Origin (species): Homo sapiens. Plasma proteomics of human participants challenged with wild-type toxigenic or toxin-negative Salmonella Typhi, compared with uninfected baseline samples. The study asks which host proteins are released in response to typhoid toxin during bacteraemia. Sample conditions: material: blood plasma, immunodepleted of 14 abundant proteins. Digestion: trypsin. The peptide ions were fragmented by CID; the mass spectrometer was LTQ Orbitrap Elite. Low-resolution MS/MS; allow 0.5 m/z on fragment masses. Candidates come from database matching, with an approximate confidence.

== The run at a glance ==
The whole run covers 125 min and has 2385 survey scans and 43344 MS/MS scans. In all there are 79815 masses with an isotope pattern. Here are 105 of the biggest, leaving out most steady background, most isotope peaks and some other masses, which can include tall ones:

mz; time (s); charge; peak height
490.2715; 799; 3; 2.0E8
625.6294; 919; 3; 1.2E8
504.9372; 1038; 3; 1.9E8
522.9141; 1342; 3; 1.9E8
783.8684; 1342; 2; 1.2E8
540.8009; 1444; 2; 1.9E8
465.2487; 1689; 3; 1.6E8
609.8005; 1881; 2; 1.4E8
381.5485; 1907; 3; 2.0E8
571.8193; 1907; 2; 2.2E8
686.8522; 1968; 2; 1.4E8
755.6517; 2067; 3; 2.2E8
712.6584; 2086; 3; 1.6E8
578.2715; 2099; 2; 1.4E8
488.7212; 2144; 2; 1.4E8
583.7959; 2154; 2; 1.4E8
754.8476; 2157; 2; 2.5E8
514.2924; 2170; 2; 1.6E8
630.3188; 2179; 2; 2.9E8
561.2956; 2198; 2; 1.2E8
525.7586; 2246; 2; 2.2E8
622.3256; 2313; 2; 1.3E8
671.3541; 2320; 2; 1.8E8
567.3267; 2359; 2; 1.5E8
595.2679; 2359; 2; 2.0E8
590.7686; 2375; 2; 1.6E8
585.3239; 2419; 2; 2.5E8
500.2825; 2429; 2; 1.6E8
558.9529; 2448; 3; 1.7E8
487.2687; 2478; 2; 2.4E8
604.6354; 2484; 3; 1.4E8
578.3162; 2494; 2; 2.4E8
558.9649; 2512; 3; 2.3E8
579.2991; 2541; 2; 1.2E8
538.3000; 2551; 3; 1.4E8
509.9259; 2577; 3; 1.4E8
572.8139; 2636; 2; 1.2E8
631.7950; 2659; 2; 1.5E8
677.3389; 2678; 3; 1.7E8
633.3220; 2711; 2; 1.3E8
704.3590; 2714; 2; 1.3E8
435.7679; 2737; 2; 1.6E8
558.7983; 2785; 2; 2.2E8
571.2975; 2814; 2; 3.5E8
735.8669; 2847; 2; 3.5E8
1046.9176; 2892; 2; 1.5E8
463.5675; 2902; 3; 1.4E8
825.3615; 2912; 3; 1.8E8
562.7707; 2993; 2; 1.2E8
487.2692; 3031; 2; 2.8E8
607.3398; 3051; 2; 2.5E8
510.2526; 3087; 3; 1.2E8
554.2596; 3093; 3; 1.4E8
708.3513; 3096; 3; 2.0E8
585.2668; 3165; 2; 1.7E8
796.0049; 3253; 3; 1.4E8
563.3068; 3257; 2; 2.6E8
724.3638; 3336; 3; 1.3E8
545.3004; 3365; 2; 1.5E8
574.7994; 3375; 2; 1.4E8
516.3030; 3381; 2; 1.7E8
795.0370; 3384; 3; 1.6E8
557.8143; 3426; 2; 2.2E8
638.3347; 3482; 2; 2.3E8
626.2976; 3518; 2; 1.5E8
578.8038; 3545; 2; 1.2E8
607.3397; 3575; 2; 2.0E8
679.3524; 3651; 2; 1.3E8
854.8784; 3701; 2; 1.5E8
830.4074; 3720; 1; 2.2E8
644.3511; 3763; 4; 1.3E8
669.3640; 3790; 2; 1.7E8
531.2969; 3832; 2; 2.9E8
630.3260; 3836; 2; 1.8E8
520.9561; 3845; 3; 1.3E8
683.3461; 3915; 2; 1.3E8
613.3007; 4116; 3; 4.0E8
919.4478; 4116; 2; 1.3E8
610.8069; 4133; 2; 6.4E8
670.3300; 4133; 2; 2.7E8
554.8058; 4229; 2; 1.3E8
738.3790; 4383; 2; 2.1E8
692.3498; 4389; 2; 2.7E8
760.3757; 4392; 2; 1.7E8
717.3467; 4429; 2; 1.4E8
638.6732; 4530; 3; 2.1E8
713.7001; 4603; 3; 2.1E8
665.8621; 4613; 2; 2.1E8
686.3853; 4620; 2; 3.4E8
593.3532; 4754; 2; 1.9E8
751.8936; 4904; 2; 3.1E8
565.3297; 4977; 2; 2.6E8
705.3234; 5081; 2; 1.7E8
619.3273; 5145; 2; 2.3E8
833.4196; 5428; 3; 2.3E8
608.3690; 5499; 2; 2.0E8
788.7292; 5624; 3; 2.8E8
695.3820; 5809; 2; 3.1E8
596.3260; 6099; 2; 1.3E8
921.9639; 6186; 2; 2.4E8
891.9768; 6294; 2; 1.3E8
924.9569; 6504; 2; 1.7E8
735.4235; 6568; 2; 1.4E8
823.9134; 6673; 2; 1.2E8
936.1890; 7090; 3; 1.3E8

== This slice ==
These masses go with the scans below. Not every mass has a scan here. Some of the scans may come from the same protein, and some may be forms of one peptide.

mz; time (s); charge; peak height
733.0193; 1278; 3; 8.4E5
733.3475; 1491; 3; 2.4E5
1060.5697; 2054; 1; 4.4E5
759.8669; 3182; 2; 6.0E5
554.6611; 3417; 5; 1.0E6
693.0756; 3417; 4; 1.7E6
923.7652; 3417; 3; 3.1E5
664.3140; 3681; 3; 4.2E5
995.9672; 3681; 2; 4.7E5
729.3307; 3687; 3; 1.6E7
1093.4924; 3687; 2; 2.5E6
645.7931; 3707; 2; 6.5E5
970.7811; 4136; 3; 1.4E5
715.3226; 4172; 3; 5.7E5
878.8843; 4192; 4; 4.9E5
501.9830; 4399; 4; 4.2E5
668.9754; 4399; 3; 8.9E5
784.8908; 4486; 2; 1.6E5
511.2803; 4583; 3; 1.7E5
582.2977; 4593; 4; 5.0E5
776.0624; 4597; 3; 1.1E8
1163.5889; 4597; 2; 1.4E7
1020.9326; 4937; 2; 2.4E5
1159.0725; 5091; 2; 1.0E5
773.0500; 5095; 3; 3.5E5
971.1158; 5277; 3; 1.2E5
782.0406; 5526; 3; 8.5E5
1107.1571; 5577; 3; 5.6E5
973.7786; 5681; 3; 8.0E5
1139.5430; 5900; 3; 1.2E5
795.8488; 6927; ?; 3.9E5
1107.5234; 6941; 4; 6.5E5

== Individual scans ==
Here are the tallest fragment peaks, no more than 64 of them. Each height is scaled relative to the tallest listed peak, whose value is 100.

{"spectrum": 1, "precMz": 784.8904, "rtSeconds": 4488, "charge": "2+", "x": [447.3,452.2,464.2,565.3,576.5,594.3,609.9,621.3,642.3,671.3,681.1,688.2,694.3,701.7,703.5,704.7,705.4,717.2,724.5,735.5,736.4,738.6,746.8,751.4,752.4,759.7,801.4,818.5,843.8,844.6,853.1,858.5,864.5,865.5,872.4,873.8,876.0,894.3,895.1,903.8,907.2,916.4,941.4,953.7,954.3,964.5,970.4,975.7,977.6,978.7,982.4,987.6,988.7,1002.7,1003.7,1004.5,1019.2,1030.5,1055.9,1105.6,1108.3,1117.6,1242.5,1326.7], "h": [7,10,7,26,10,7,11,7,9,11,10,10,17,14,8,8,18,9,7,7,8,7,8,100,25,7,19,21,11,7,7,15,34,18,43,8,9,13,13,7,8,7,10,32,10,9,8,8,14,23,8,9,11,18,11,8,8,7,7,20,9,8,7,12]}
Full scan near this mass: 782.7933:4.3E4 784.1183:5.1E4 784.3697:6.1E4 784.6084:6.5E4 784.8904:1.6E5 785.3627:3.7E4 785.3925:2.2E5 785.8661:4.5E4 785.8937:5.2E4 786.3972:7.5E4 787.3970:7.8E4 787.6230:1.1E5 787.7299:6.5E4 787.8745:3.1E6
Matched peaks: 452.2 is y3+ +NYR, 565.3 is y4+ +I, 694.3 is y5+ +E, 751.4 is y6+ +G, 864.5 is y7+ +L, 977.6 is y8+ +L, 1105.6 is y9+ +Q, 464.2 is b4+, 705.4 is b6+ +QL, 818.5 is b7+ +L, 1004.5 is b9+ +GE, 1117.6 is b10+ +I, 447.3 is b4-NH3+, 801.4 is b7-NH3+, 858.5 is b8-NH3+, 752.4 is y6+ isotope, 865.5 is y7+ isotope
Likeliest peptide: NEGYQLLGEINYR, probability 0.99

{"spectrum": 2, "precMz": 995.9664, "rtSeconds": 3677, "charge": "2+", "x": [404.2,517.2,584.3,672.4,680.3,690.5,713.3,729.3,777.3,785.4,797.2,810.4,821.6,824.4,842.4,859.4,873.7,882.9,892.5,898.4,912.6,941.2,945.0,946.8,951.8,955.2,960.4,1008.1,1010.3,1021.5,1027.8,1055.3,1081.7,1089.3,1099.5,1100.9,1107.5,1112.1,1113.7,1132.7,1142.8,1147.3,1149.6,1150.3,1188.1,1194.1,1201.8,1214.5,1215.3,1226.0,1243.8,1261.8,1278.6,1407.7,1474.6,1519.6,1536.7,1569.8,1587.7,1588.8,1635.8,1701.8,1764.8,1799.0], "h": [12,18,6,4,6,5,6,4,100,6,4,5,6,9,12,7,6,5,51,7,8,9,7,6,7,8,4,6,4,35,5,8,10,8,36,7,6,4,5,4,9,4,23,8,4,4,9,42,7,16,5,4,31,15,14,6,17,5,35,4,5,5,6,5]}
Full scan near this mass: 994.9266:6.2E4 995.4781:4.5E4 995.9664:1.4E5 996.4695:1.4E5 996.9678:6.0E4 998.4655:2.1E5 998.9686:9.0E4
Matched peaks: 404.2 is y3+ +NDR, 517.2 is y4+ +L, 680.3 is y5+ +Y, 777.3 is y6+ +P, 892.5 is y7+ +D, 1021.5 is y8+ +E, 1149.6 is y9+ +Q, 1278.6 is y10+ +E, 1407.7 is y11+ +E, 1536.7 is y12+ +E, 1635.8 is y13+ +V, 1764.8 is y14+ +E, 882.9 is y14++, 584.3 is b5+, 713.3 is b6+ +E, 842.4 is b7+ +E, 1099.5 is b9+ +QE, 1214.5 is b10+ +D, 1474.6 is b12+ +PY, 1587.7 is b13+ +L, 1701.8 is b14+ +N, 1519.6 is y12-NH3+, 824.4 is b7-H2O+, 1081.7 is b9-H2O+, 1569.8 is b13-H2O+, 1215.3 is b10+ isotope, 1588.8 is b13+ isotope
Likeliest peptide: IIEVEEEQEDPYLNDR, probability 0.99

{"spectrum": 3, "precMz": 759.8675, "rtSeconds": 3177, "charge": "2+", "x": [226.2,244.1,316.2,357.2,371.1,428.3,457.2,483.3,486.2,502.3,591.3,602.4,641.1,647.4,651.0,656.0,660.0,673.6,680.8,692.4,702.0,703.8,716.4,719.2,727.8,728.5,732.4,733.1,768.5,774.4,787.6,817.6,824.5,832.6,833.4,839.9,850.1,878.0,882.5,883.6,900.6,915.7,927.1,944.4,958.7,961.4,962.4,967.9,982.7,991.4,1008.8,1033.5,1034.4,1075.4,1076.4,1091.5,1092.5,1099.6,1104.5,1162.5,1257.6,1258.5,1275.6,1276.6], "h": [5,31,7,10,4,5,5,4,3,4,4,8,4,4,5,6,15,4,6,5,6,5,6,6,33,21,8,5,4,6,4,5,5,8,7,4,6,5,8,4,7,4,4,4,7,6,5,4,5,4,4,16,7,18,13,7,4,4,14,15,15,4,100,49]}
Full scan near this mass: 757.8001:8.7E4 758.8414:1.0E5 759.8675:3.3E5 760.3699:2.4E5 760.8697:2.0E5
Matched peaks: 244.1 is y2+ +PK, 357.2 is y3+ +L, 428.3 is y4+ +A, 591.3 is y5+ +Y, 882.5 is y8+ +HPG, 1033.5 is y9+ +C(triox), 1104.5 is y10+ +A, 602.4 is y11++ +V, 660.0 is y12++ +D, 716.4 is y13++ +I, 316.2 is b3+ +SID, 486.2 is b5+ +VA, 774.4 is b7+ +C(triox)H, 1091.5 is b10+ +PGY, 1162.5 is b11+ +A, 1275.6 is b12+ +L, 226.2 is y2-H2O+, 728.5 is y7-NH3+, 1257.6 is b12-H2O+, 883.6 is y8+ isotope, 1034.4 is y9+ isotope, 1092.5 is b10+ isotope, 1258.5 is b12-H2O+ isotope, 1276.6 is b12+ isotope
Likeliest peptide: SIDVAC(triox)HPGYALPK, probability 0.90

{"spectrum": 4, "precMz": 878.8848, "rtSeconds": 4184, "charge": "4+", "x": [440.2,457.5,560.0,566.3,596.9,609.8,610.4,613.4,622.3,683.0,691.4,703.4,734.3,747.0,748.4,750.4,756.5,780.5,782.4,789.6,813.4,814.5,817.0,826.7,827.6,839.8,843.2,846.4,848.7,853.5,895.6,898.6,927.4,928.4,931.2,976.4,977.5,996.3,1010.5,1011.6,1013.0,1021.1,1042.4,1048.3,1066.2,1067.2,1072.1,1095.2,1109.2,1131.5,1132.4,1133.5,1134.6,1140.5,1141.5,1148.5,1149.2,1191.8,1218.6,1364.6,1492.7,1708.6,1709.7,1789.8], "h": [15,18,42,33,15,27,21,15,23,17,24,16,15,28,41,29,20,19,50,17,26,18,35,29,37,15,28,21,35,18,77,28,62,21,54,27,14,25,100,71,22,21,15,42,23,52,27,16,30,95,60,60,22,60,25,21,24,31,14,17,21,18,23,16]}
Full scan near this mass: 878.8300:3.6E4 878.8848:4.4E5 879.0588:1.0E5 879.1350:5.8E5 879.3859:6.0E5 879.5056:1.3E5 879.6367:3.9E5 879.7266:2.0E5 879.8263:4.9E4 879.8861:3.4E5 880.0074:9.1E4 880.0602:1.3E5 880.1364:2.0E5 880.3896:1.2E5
Matched peaks: 750.4 is y7+, 1131.5 is y10+ +PHF, 782.4 is y14++, 1789.8 is y16+ +PE, 895.6 is y16++, 931.2 is y17++ +A, 1148.5 is y20++ +FQC(cam), 560.0 is b10++, 1364.6 is b12+ +VF, 683.0 is b12++, 1492.7 is b13+ +Q, 747.0 is b13++, 1191.8 is b21++, 703.4 is b7-H2O+, 853.5 is b15-H2O++, 566.3 is y10++ or b6-H2O+, 1010.5 is y26+++ or y18++, 1132.4 is y10+ isotope
Likeliest peptide: GNEALVHHMEVFQC(cam)APEMDSVPHFSGPC(cam)DSK, probability 0.90

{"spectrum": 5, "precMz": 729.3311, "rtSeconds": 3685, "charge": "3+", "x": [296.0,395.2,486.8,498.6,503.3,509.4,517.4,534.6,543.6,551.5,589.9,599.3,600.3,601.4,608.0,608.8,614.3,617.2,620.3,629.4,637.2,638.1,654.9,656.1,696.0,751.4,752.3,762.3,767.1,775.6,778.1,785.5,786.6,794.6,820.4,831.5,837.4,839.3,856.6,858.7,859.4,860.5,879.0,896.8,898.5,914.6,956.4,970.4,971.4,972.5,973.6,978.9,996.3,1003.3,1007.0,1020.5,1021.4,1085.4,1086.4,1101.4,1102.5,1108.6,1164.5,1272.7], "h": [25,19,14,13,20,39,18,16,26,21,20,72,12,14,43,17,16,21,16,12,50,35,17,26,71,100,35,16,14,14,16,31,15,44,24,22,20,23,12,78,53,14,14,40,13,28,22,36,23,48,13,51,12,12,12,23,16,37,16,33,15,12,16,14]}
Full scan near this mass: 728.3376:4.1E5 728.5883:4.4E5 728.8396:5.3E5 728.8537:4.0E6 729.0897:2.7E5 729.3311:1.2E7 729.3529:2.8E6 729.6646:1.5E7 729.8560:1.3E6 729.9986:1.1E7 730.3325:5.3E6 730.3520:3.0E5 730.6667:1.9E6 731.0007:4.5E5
Matched peaks: 395.2 is y3+ +YGR, 509.4 is y4+ +N, 637.2 is y5+ +Q, 751.4 is y6+ +N, 914.6 is y7+ +Y, 1085.4 is y9+ +NG, 543.6 is y9++, 608.0 is y10++ +E, 794.6 is y13++ +PYL, 599.3 is b4+, 859.4 is b6+ +PY, 972.5 is b7+ +L, 1101.4 is b8+ +E, 551.5 is b8++, 1272.7 is b10+ +NG, 775.6 is b12++ +YN, 839.3 is b13++ +Q, 896.8 is b14++ +N, 620.3 is y5-NH3+, 600.3 is b4+ isotope, 752.3 is y6+ isotope, 860.5 is b6+ isotope, 973.6 is b7+ isotope, 1086.4 is y9+ isotope, 1102.5 is b8+ isotope
Likeliest peptide: KC(cam)YFPYLENGYNQNYGR, probability 0.99

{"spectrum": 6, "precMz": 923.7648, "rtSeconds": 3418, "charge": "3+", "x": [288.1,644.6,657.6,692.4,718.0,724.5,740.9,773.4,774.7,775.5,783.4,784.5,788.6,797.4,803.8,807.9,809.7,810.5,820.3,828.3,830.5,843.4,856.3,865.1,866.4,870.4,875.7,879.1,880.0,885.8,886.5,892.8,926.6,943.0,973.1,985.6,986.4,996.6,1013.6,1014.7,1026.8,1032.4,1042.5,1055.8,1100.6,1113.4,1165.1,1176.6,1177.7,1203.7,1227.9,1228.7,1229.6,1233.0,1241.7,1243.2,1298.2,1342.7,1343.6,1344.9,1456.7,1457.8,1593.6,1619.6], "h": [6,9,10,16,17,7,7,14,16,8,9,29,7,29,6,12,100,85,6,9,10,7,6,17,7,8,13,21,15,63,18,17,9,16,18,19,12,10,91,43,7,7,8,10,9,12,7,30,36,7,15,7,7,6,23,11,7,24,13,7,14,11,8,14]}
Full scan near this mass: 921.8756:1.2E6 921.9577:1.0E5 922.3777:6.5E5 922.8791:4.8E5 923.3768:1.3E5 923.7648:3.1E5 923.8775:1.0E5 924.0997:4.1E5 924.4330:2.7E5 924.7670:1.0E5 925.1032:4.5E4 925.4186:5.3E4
Matched peaks: 288.1 is y2+ +IR, 692.4 is y5+ +FQE, 926.6 is y7+ +PH, 1013.6 is y8+ +S, 1176.6 is y9+ +Y, 657.6 is y10++ +H, 892.8 is y14++, 885.8 is y21+++, 773.4 is b6+, 886.5 is b7+ +I, 985.6 is b8+ +V, 1342.7 is b11+ +NQD, 1456.7 is b12+ +N, 1593.6 is b13+ +H, 797.4 is b13++, 879.1 is b14++ +Y, 1113.4 is b18++, 1241.7 is b20++ +QE, 828.3 is b20+++, 1298.2 is b21++ +I, 996.6 is y8-NH3+, 788.6 is b13-H2O++, 986.4 is b8+ isotope, 1014.7 is y8+ isotope, 1343.6 is b11+ isotope, 1457.8 is b12+ isotope
Likeliest peptide: DGREWEIVNQDNHYSPHFQEIR, probability 0.99

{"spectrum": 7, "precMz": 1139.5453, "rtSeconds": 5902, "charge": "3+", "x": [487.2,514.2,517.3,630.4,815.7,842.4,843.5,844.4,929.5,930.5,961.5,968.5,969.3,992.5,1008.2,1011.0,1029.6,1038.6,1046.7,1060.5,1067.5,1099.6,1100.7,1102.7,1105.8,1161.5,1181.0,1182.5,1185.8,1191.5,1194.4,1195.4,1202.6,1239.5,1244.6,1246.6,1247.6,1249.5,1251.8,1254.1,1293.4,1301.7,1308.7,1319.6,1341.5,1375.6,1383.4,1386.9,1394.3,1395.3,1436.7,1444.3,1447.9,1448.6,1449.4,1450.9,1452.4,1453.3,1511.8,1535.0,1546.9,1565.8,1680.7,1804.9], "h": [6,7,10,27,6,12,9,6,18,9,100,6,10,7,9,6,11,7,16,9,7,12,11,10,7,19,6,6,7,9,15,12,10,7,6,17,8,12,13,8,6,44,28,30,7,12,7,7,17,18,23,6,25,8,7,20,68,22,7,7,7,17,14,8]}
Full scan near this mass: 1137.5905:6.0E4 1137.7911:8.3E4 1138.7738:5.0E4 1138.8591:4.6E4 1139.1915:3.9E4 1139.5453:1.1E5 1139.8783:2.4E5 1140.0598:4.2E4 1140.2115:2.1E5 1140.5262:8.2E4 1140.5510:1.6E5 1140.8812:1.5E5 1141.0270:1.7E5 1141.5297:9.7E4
Matched peaks: 517.3 is y4+, 630.4 is y5+ +L, 842.4 is y7+ +PD, 929.5 is y8+ +S, 1099.6 is y10+ +GL, 1246.6 is y11+ +F, 1011.0 is y17++, 1301.7 is y23++, 1375.6 is y24++ +F, 1452.4 is y26++ +PG, 968.5 is y26+++, 514.2 is b4+, 1029.6 is b9+, 1244.6 is b22++, 1394.3 is b25++ +SPD, 1450.9 is b26++ +L, 1185.8 is y21-H2O++, 961.5 is b26-H2O+++, 930.5 is y8+ isotope, 1247.6 is y11+ isotope
Likeliest peptide: FSC(triox)KPGFTIVGPNSVQC(cam)YHFGLSPDLPIC(cam)K, probability 0.40

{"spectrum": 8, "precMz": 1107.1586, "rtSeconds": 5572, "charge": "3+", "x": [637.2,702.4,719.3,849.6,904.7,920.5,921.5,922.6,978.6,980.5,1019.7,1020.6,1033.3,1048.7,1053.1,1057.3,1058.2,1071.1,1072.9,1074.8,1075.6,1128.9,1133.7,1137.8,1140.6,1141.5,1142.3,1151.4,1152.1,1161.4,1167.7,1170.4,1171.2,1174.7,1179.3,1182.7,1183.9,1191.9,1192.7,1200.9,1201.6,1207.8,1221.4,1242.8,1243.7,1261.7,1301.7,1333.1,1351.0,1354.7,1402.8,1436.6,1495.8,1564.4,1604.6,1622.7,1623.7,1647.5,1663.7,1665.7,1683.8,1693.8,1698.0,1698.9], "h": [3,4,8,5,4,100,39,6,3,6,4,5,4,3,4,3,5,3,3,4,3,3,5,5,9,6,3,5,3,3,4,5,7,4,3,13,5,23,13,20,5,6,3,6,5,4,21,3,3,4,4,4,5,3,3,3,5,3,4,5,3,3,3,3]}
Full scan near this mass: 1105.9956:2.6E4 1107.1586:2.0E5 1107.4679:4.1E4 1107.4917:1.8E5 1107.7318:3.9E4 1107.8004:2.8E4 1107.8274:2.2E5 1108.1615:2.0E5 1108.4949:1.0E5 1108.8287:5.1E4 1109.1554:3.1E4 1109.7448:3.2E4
Matched peaks: 637.2 is y5+, 920.5 is y7+ +PW, 1019.7 is y8+ +V, 1207.8 is y10+ +TS, 1354.7 is y11+ +F, 1698.0 is y14+ +SQQ, 849.6 is y14++, 719.3 is b6+, 980.5 is b8+ +C(cam)T, 1140.6 is b9+ +C(cam), 1436.6 is b12+ +PQA, 1622.7 is b14+ +SV, 1200.9 is b21++, 702.4 is b6-NH3+, 1191.9 is b21-H2O++, 921.5 is y7+ isotope, 1141.5 is b9+ isotope, 1698.9 is y14+ isotope
Likeliest peptide: FNNEDVC(cam)TC(cam)PQASVSQQFTSVPWNSFNR, probability 0.90

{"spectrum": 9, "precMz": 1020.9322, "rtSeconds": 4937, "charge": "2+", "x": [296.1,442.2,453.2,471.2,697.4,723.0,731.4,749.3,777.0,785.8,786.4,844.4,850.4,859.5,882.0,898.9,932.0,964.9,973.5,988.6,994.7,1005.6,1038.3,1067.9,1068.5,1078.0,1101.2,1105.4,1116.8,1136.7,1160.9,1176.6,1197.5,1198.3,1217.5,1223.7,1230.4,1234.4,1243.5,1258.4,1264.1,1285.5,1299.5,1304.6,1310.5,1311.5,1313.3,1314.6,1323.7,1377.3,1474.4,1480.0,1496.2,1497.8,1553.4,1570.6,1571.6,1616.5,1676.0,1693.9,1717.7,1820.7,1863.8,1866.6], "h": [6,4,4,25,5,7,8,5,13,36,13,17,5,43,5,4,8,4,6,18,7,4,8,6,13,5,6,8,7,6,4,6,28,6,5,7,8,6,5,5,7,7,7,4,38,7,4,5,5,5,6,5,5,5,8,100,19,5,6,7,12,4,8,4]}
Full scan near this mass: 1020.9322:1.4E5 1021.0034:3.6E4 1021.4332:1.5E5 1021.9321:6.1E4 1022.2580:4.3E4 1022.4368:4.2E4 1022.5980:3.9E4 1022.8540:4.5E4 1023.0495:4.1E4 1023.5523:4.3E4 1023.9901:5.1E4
Matched peaks: 1068.5 is y9+, 1197.5 is y10+ +E, 1310.5 is y11+ +L, 1570.6 is y13+ +PY, 785.8 is y13++, 1717.7 is y14+ +F, 859.5 is y14++, 471.2 is b3+ +C(cam)YF, 731.4 is b5+ +PY, 844.4 is b6+ +L, 973.5 is b7+ +E, 1866.6 is b15+, 777.0 is y13-H2O++, 1863.8 is y15-NH3+, 932.0 is y15-H2O++, 453.2 is b3-H2O+, 296.1 is a2+, 1311.5 is y11+ isotope, 1571.6 is y13+ isotope
Likeliest peptide: C(cam)YFPYLENGYN(-nh3)QNYGR, probability 0.10; or C(cam)YFPYLENGYNQN(-nh3)YGR, probability 0.10; or C(cam)YFPYLEN(-nh3)GYNQNYGR, probability 0.10

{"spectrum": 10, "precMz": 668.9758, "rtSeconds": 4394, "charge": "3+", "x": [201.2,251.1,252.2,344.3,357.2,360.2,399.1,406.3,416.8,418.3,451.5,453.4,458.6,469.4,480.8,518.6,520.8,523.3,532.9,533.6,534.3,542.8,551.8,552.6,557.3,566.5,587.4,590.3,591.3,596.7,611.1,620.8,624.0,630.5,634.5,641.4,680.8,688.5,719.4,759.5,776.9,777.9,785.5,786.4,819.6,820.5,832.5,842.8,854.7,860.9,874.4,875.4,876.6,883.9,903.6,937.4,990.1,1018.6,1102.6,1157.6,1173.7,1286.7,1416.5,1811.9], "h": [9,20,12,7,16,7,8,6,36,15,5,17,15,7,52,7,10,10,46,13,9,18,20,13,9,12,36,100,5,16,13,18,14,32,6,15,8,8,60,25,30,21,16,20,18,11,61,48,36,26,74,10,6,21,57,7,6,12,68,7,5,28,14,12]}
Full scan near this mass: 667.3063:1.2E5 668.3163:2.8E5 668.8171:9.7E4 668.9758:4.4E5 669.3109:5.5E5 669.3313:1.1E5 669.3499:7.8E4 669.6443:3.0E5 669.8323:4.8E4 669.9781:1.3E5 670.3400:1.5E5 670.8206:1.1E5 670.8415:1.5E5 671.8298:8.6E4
Matched peaks: 453.4 is y3+ +MFR, 590.3 is y4+ +H, 719.4 is y5+ +E, 360.2 is y5++, 832.5 is y6+ +L, 416.8 is y6++, 903.6 is y7+ +A, 1018.6 is y8+ +D, 566.5 is y9++ +L, 624.0 is y10++ +D, 688.5 is y11++ +E, 357.2 is b3+ +ARE, 251.1 is b5++ +GS, 630.5 is b6+ +E, 759.5 is b7+ +E, 874.4 is b8+ +D, 1102.6 is b10+ +LD, 551.8 is b10++, 1173.7 is b11+ +A, 587.4 is b11++, 1286.7 is b12+ +L, 776.9 is b14++ +EH, 518.6 is b14+++, 842.8 is b15++ +M, 611.1 is b16+++ +F, 542.8 is b10-H2O++, 591.3 is y4+ isotope, 875.4 is b8+ isotope
Likeliest peptide: AREGSEEDLDALEHMFR, probability 0.99

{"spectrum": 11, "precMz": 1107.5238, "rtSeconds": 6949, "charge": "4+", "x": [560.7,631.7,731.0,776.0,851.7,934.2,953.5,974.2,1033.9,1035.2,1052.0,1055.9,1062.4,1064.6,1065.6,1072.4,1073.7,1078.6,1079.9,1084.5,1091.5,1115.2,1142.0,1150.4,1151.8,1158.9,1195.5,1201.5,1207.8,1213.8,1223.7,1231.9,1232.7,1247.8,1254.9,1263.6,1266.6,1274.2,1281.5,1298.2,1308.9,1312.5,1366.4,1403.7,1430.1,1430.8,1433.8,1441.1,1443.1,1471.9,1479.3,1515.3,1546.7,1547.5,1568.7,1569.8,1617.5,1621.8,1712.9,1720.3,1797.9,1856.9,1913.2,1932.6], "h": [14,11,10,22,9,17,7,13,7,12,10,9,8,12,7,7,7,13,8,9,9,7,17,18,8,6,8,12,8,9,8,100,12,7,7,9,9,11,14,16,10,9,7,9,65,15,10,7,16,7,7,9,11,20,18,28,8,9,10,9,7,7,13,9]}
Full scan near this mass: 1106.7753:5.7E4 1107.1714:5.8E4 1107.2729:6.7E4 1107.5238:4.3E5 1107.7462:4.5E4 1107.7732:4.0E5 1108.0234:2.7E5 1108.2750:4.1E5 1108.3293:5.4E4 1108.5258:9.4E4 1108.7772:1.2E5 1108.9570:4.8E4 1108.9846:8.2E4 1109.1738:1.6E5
Matched peaks: 851.7 is y7+, 1078.6 is y9+ +NL, 1150.4 is y20++, 1231.9 is y21++ +Y, 1281.5 is y22++ +V, 1430.1 is y25++ +PLS, 1546.7 is y27++ +SF, 1568.7 is b15+, 1064.6 is b20++, 1403.7 is b14-H2O+
Likeliest peptide: C(cam)GPPPPIDNGDITSFPLSVYAPASSVEYQC(cam)QNLYQLEGNK isolated at M+1, probability 0.65; or C(cam)GPPPPIDNGDITSFPLSVYAPASSVEYQC(cam)QN(deam)LYQLEGNK, probability 0.10; or C(cam)GPPPPIDNGDITSFPLSVYAPASSVEYQ(deam)C(cam)QNLYQLEGNK, probability 0.05; or C(cam)GPPPPIDNGDITSFPLSVYAPASSVEYQC(cam)Q(deam)NLYQLEGNK, probability 0.05

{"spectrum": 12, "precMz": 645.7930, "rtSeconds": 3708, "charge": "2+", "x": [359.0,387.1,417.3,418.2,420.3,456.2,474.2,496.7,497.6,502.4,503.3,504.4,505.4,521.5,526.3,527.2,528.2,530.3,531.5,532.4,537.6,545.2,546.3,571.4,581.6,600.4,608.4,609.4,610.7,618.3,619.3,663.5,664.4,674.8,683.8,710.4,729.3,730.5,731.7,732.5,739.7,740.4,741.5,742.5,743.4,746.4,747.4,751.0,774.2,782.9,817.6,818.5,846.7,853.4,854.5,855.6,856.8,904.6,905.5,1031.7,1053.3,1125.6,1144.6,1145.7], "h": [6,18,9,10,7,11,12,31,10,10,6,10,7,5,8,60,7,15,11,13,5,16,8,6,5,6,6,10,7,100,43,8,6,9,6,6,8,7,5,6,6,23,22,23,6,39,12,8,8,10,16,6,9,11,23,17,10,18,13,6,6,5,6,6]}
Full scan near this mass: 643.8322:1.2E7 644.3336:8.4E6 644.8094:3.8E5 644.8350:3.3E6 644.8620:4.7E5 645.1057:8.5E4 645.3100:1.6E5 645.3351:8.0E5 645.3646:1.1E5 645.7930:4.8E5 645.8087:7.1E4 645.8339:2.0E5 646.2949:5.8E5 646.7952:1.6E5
Matched peaks: nothing assigned
Likeliest peptide: no reliable match

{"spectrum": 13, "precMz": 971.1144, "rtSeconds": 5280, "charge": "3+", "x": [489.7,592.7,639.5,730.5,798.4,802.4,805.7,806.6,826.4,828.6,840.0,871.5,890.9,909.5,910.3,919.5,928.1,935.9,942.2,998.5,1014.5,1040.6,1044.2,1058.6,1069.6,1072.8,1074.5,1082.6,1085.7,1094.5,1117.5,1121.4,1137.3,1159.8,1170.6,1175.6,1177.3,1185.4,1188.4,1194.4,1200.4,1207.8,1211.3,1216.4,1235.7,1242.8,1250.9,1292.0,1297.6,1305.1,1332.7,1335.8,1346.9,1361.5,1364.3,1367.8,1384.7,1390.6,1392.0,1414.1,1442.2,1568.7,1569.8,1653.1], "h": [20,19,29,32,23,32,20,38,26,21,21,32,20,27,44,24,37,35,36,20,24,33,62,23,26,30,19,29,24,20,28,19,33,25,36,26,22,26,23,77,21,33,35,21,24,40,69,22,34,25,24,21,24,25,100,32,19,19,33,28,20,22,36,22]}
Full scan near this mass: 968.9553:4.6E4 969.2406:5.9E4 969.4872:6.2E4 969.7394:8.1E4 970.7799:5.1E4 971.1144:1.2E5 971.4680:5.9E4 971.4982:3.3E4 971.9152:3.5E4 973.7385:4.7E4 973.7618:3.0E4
Matched peaks: 639.5 is y5+, 1117.5 is y9+, 1367.8 is y11+ +SY, 1569.8 is y13+ +SD, 919.5 is y15++ +HM, 1082.6 is y19++, 1194.4 is y21++ +SH, 1364.3 is y24++ +PEI, 942.2 is y25+++ +P, 1074.5 is b11+, 1044.2 is b19++, 1072.8 is b20++ +G, 1137.3 is b21++ +E, 730.5 is b7-H2O+, 1250.9 is b23++ or y22++
Likeliest peptide: SPPEISHGVVAHMSDSYQ(deam)YGEEVTYK, probability 0.80

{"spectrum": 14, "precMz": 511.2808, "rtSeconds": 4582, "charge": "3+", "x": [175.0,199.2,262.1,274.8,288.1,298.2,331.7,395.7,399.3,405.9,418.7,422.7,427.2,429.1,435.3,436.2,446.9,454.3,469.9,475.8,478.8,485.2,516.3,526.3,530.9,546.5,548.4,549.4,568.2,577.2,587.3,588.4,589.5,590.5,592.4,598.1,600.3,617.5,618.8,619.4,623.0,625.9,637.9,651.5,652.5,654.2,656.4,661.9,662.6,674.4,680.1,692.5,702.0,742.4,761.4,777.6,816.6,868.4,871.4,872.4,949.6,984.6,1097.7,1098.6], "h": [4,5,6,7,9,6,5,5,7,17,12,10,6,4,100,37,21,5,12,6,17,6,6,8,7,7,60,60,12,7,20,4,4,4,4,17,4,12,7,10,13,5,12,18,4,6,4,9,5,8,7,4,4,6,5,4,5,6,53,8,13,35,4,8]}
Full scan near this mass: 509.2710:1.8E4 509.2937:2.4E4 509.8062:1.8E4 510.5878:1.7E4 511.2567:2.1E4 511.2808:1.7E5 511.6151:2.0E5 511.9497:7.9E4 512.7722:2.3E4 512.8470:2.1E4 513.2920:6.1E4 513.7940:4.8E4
Matched peaks: 175.0 is y1+ +R, 288.1 is y2+ +L, 435.3 is y3+ +F, 548.4 is y4+ +I, 274.8 is y4++, 395.7 is y6++ +EI, 587.3 is y9++ +RPE, 702.0 is y11++ +FT(-h2o), 516.3 is b4+, 742.4 is b6+ +PE, 871.4 is b7+ +E, 984.6 is b8+ +I, 1097.7 is b9+ +I, 623.0 is b10++ +F, 619.4 is y10-H2O++, 872.4 is b7+ isotope
Likeliest peptide: EFT(-h2o)RPEEIIFLR, probability 0.75; or E(-h2o)FTRPEEIIFLR, probability 0.05

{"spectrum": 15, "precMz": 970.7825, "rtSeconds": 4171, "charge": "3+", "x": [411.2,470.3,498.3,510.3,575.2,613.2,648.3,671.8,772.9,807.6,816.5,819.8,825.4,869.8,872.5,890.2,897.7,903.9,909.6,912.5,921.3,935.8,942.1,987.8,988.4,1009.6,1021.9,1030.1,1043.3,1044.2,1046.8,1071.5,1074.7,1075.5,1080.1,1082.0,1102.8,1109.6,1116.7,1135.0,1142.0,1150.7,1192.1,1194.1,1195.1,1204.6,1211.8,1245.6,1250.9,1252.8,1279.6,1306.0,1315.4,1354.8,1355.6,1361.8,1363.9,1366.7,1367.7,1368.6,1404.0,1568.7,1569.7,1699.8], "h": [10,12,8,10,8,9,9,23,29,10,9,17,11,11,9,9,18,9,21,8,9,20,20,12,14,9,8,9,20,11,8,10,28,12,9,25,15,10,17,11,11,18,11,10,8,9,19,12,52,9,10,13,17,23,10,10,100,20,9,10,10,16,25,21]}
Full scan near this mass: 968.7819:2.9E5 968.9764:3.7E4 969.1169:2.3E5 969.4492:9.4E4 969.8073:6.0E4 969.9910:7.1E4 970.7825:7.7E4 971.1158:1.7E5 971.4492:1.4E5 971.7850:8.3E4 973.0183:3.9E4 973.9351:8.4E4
Matched peaks: 510.3 is y4+, 825.4 is y7+ +GEE, 988.4 is y8+ +Y, 1116.7 is y9+ +Q, 1279.6 is y10+ +Y, 1366.7 is y11+ +S, 1568.7 is y13+ +SD, 1699.8 is y14+ +M, 613.2 is y15+++ +H, 1082.0 is y19++, 1150.7 is y20++ +H, 1194.1 is y21++ +S, 1315.4 is y23++ +EI, 1363.9 is y24++ +P, 942.1 is y25+++ +P, 1074.7 is b11+, 1211.8 is b12+ +H, 671.8 is b13++ +M, 772.9 is b15++ +SD, 816.5 is b16++ +S, 1192.1 is b22-H2O++, 411.2 is y3+ or b4+, 807.6 is b16-H2O++ or y7-H2O+, 1250.9 is y22++ or b23++, 1367.7 is y11+ isotope
Likeliest peptide: SPPEISHGVVAHMSDSYQYGEEVTYK, probability 0.99

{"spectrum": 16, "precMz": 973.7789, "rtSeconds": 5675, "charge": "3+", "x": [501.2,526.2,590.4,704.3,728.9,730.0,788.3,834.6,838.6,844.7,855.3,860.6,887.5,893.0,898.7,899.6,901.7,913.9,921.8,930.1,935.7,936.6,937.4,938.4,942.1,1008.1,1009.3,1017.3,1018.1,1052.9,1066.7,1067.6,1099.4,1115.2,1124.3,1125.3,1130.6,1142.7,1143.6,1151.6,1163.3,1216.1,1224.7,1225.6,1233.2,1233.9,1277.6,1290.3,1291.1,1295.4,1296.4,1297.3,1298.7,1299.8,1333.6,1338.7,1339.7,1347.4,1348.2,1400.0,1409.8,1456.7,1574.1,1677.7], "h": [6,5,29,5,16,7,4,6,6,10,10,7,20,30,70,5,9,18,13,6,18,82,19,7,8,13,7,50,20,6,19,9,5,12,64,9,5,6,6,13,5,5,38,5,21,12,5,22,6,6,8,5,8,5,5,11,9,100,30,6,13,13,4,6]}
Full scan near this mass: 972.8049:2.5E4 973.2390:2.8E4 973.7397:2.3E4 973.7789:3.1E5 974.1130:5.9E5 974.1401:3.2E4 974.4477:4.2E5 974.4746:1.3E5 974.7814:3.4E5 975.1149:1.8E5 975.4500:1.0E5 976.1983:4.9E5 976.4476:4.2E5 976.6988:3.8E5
Matched peaks: 590.4 is y5+, 834.6 is y7+ +ED, 1151.6 is y10+ +TDT, 1298.7 is y11+ +F, 1456.7 is y13+ +GT, 728.9 is y13++, 901.7 is y16++ +DMV, 1017.3 is y18++ +C(cam)A, 1066.7 is y19++ +V, 1124.3 is y20++ +D, 1233.2 is y21++ +W(diox), 1290.3 is y22++ +N, 1347.4 is y23++ +N, 898.7 is y23+++, 788.3 is b6+, 887.5 is b7+ +V, 935.7 is b16++, 1008.1 is y18-H2O++, 1115.2 is y20-H2O++, 1299.8 is y11+ isotope
Likeliest peptide: LLNNW(diox)DVC(cam)ADMVGTFTDTEDPAKFK, probability 0.85

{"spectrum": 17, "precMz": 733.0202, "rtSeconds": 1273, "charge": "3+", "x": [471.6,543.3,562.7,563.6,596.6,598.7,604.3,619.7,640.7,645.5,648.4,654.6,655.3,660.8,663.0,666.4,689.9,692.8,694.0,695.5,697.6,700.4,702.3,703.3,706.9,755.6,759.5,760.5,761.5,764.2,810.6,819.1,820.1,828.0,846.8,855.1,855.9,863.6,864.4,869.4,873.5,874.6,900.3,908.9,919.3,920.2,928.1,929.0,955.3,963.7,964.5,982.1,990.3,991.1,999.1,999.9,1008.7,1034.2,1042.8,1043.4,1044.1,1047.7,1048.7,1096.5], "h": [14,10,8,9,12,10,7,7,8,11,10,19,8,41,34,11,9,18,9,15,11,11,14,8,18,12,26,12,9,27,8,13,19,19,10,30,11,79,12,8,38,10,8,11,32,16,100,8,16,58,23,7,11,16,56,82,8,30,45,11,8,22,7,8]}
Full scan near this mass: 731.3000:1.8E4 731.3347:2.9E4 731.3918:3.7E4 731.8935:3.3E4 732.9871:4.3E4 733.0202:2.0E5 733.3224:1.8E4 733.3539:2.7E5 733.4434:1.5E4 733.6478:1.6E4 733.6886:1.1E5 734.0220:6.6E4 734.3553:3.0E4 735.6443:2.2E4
Matched peaks: 645.5 is y6+, 702.3 is y7+ +G, 759.5 is y8+ +G, 873.5 is y9+ +N, 706.9 is y13++, 764.2 is y14++ +N, 828.0 is y15++ +Q, 863.6 is y16++ +A, 928.1 is y17++ +E, 963.7 is y18++ +A, 999.1 is y19++ +A, 1042.8 is y20++ +S, 543.3 is b6+, 598.7 is b11++, 663.0 is b12++ +Q, 703.3 is y7+ isotope, 760.5 is y8+ isotope, 874.6 is y9+ isotope
Likeliest peptide: LSAAEAQNHC(cam)NQNGGNLATVK, probability 0.99

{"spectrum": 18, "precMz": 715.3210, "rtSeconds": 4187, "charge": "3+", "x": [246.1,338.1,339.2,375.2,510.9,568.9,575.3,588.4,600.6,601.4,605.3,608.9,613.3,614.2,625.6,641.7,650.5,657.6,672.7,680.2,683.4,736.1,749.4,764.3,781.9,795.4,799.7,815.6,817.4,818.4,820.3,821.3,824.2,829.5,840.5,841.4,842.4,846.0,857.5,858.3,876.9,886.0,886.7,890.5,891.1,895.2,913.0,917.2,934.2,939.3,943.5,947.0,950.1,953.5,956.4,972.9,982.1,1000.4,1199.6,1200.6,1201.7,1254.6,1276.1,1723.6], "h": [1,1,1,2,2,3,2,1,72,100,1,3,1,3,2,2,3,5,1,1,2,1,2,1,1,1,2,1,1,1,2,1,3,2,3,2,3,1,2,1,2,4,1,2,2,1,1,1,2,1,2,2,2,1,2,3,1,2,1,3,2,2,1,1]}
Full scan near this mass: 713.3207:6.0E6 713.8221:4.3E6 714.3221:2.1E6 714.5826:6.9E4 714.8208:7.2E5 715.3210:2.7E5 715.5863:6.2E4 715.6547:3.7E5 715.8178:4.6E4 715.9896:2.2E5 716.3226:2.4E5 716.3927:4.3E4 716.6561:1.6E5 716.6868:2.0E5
Matched peaks: nothing assigned
Likeliest peptide: unassigned

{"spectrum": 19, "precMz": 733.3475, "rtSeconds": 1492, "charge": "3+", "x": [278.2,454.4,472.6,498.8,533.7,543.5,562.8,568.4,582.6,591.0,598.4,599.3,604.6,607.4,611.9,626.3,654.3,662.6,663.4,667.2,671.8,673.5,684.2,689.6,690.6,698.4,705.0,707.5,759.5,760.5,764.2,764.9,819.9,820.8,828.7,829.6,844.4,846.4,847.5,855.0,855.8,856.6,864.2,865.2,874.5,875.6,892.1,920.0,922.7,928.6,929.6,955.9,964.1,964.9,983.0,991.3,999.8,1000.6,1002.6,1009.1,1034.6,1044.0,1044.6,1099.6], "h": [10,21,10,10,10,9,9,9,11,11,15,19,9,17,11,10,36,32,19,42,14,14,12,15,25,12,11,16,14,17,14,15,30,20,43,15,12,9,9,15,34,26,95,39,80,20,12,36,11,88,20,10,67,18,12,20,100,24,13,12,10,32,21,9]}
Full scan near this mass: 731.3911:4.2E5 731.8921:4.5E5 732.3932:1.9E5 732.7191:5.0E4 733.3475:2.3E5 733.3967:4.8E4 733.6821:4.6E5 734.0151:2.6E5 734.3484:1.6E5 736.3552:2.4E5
Relative to scan 17, the neutral mass is about 0.98 Da heavier. Shared peaks include scan 17's b12++, y8+ and y18++.
Matched peaks: 759.5 is y8+, 874.5 is y9+ +N(deam), 1002.6 is y10+ +Q, 707.5 is y13++ +HC(cam)N, 828.7 is y15++ +QN, 864.2 is y16++ +A, 928.6 is y17++ +E, 964.1 is y18++ +A, 999.8 is y19++ +A, 662.6 is b12++, 875.6 is y9+ isotope
Likeliest peptide: LSAAEAQNHC(cam)NQN(deam)GGNLATVK, probability 0.85; or LSAAEAQNHC(cam)NQNGGN(deam)LATVK, probability 0.15

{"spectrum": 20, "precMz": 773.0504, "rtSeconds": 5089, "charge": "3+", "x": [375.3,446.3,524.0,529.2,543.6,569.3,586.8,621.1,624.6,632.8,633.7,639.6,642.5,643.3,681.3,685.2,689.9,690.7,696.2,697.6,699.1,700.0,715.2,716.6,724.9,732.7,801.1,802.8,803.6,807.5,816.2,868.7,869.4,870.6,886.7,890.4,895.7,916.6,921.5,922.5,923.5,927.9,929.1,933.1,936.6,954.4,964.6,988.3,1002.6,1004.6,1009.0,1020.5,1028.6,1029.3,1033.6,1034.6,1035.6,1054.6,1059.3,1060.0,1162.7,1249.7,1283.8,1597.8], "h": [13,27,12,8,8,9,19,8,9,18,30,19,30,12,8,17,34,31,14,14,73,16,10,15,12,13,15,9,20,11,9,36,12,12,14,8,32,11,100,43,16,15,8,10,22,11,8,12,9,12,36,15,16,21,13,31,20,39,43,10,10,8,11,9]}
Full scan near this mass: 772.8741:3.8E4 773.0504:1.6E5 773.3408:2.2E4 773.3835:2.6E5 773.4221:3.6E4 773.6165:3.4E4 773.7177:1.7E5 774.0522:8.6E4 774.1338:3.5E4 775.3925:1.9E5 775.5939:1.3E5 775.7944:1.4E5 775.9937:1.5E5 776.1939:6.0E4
Matched peaks: 375.3 is y3+ +IDK, 446.3 is y4+ +A, 921.5 is y8+, 1034.6 is y9+ +L, 1162.7 is y10+ +Q, 803.6 is y14++, 1059.3 is y18++, 1054.6 is b9+, 1283.8 is b11+ +TQ, 642.5 is b11++, 699.1 is b12++ +L, 936.6 is b16++, 1028.6 is b18++ +AI, 807.5 is y7-NH3+, 716.6 is y12-H2O++, 569.3 is b10-H2O++, 689.9 is b12-H2O++, 922.5 is y8+ isotope, 1035.6 is y9+ isotope
Likeliest peptide: SITC(cam)IHGVWTQLPQC(triox)VAIDK, probability 0.90

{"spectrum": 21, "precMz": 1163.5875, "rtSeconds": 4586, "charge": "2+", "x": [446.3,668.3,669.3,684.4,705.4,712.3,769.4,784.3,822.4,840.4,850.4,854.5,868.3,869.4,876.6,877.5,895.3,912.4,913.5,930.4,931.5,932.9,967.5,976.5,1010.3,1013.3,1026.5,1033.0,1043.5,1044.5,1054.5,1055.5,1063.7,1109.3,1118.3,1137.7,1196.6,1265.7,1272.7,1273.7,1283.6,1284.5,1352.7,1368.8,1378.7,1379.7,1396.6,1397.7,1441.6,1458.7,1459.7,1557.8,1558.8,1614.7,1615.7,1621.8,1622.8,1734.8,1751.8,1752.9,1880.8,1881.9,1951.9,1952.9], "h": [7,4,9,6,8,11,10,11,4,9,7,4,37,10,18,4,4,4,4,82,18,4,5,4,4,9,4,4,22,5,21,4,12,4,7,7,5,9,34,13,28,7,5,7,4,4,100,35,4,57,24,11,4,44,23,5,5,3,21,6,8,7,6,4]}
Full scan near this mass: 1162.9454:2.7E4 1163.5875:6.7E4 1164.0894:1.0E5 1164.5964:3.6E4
Compared with scan 20, the neutral mass is about 9.03 Da heavier. Recurring here: that scan's b9+, b11+ and y4+. Shifted by that mass, divided by the ion's charge: that scan's y8+ to 930.4, y9+ to 1043.5, y18++ to 1063.7.
Matched peaks: 446.3 is y4+, 705.4 is y6+ +C(cam)V, 930.4 is y8+ +PQ, 1043.5 is y9+ +L, 1272.7 is y11+ +TQ, 1458.7 is y12+ +W, 1557.8 is y13+ +V, 1614.7 is y14+ +G, 1751.8 is y15+ +H, 876.6 is y15++, 932.9 is y16++ +I, 1013.3 is y17++ +C(cam), 1063.7 is y18++ +T, 712.3 is b6+, 769.4 is b7+ +G, 868.3 is b8+ +V, 1054.5 is b9+ +W, 1283.6 is b11+ +TQ, 1396.6 is b12+ +L, 1621.8 is b14+ +PQ, 1880.8 is b16+ +C(cam)V, 1951.9 is b17+ +A, 912.4 is y8-H2O+, 1441.6 is y12-NH3+, 1734.8 is y15-NH3+, 850.4 is b8-H2O+, 1137.7 is b10-H2O+, 1265.7 is b11-H2O+, 1378.7 is b12-H2O+, 684.4 is a6+, 840.4 is a8+, 1368.8 is a12+, 869.4 is b8+ isotope, 931.5 is y8+ isotope, 1044.5 is y9+ isotope, 1055.5 is b9+ isotope, 1273.7 is y11+ isotope, 1284.5 is b11+ isotope, 1397.7 is b12+ isotope, 1459.7 is y12+ isotope, 1558.8 is y13+ isotope, 1615.7 is y14+ isotope, 1622.8 is b14+ isotope, 1752.9 is y15+ isotope, 1881.9 is b16+ isotope, 1952.9 is b17+ isotope
Likeliest peptide: SITC(cam)IHGVWTQLPQC(cam)VAIDK, probability 0.99

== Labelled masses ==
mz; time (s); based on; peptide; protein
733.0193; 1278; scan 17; LSAAEAQNHC(cam)NQNGGNLATVK; CD93
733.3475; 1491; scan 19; LSAAEAQNHC(cam)NQN(deam)GGNLATVK (site uncertain); CD93
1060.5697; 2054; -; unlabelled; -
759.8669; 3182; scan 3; SIDVAC(triox)HPGYALPK; CFH
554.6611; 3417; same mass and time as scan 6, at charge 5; DGREWEIVNQDNHYSPHFQEIR; DBH
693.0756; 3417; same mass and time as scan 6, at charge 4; DGREWEIVNQDNHYSPHFQEIR; DBH
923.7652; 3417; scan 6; DGREWEIVNQDNHYSPHFQEIR; DBH
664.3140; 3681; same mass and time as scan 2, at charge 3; IIEVEEEQEDPYLNDR; FBLN1
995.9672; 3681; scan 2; IIEVEEEQEDPYLNDR; FBLN1
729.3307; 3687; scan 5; KC(cam)YFPYLENGYNQNYGR; CFH (or a close relative)
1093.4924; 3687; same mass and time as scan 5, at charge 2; KC(cam)YFPYLENGYNQNYGR; CFH (or a close relative)
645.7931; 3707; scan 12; unlabelled; -
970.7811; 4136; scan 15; SPPEISHGVVAHMSDSYQYGEEVTYK; CFH
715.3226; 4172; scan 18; unlabelled; -
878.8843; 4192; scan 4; GNEALVHHMEVFQC(cam)APEMDSVPHFSGPC(cam)DSK; DBH
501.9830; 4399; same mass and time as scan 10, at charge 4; AREGSEEDLDALEHMFR; CASP14, a contaminant
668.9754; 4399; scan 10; AREGSEEDLDALEHMFR; CASP14, a contaminant
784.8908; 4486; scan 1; NEGYQLLGEINYR; CFH
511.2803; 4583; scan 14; EFT(-h2o)RPEEIIFLR (site uncertain); FBLN1
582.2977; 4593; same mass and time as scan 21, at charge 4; SITC(cam)IHGVWTQLPQC(cam)VAIDK; CFH
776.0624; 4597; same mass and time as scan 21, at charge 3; SITC(cam)IHGVWTQLPQC(cam)VAIDK; CFH
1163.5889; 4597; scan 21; SITC(cam)IHGVWTQLPQC(cam)VAIDK; CFH
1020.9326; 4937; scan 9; C(cam)YFPYLENGYN(-nh3)QNYGR (only a guess); CFH (or a close relative), if the peptide is right
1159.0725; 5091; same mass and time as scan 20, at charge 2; SITC(cam)IHGVWTQLPQC(triox)VAIDK; CFH
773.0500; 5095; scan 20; SITC(cam)IHGVWTQLPQC(triox)VAIDK; CFH
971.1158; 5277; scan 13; SPPEISHGVVAHMSDSYQ(deam)YGEEVTYK (uncertain); CFH, if the peptide is right
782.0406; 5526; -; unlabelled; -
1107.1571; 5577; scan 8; FNNEDVC(cam)TC(cam)PQASVSQQFTSVPWNSFNR; DBH
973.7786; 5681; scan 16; LLNNW(diox)DVC(cam)ADMVGTFTDTEDPAKFK; RBP4
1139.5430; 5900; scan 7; FSC(triox)KPGFTIVGPNSVQC(cam)YHFGLSPDLPIC(cam)K (only a guess); CFH, if the peptide is right
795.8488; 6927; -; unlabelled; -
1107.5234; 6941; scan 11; C(cam)GPPPPIDNGDITSFPLSVYAPASSVEYQC(cam)QNLYQLEGNK isolated at M+1 (modification uncertain); CFH (or a close relative)

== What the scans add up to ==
- Scans 1, 3, 5, 11, 15, 20 and 21: 6 peptides of Complement factor H (CFH, P08603). These scans cover residues 115-127, 388-404, 411-424, 730-749, 933-958 and 1109-1148 of its 1231 residues. 2 of the peptides could also come from a close relative. Scans 7, 9 and 13 may belong here too.
- Scans 2 and 14: 2 peptides of Fibulin-1 (FBLN1, P23142). These scans cover residues 164-179 and 608-619 of its 703 residues.
- Scans 4, 6 and 8: 3 peptides of Dopamine beta-hydroxylase (DBH, P09172). These scans cover residues 256-286, 427-448 and 522-549 of its 617 residues.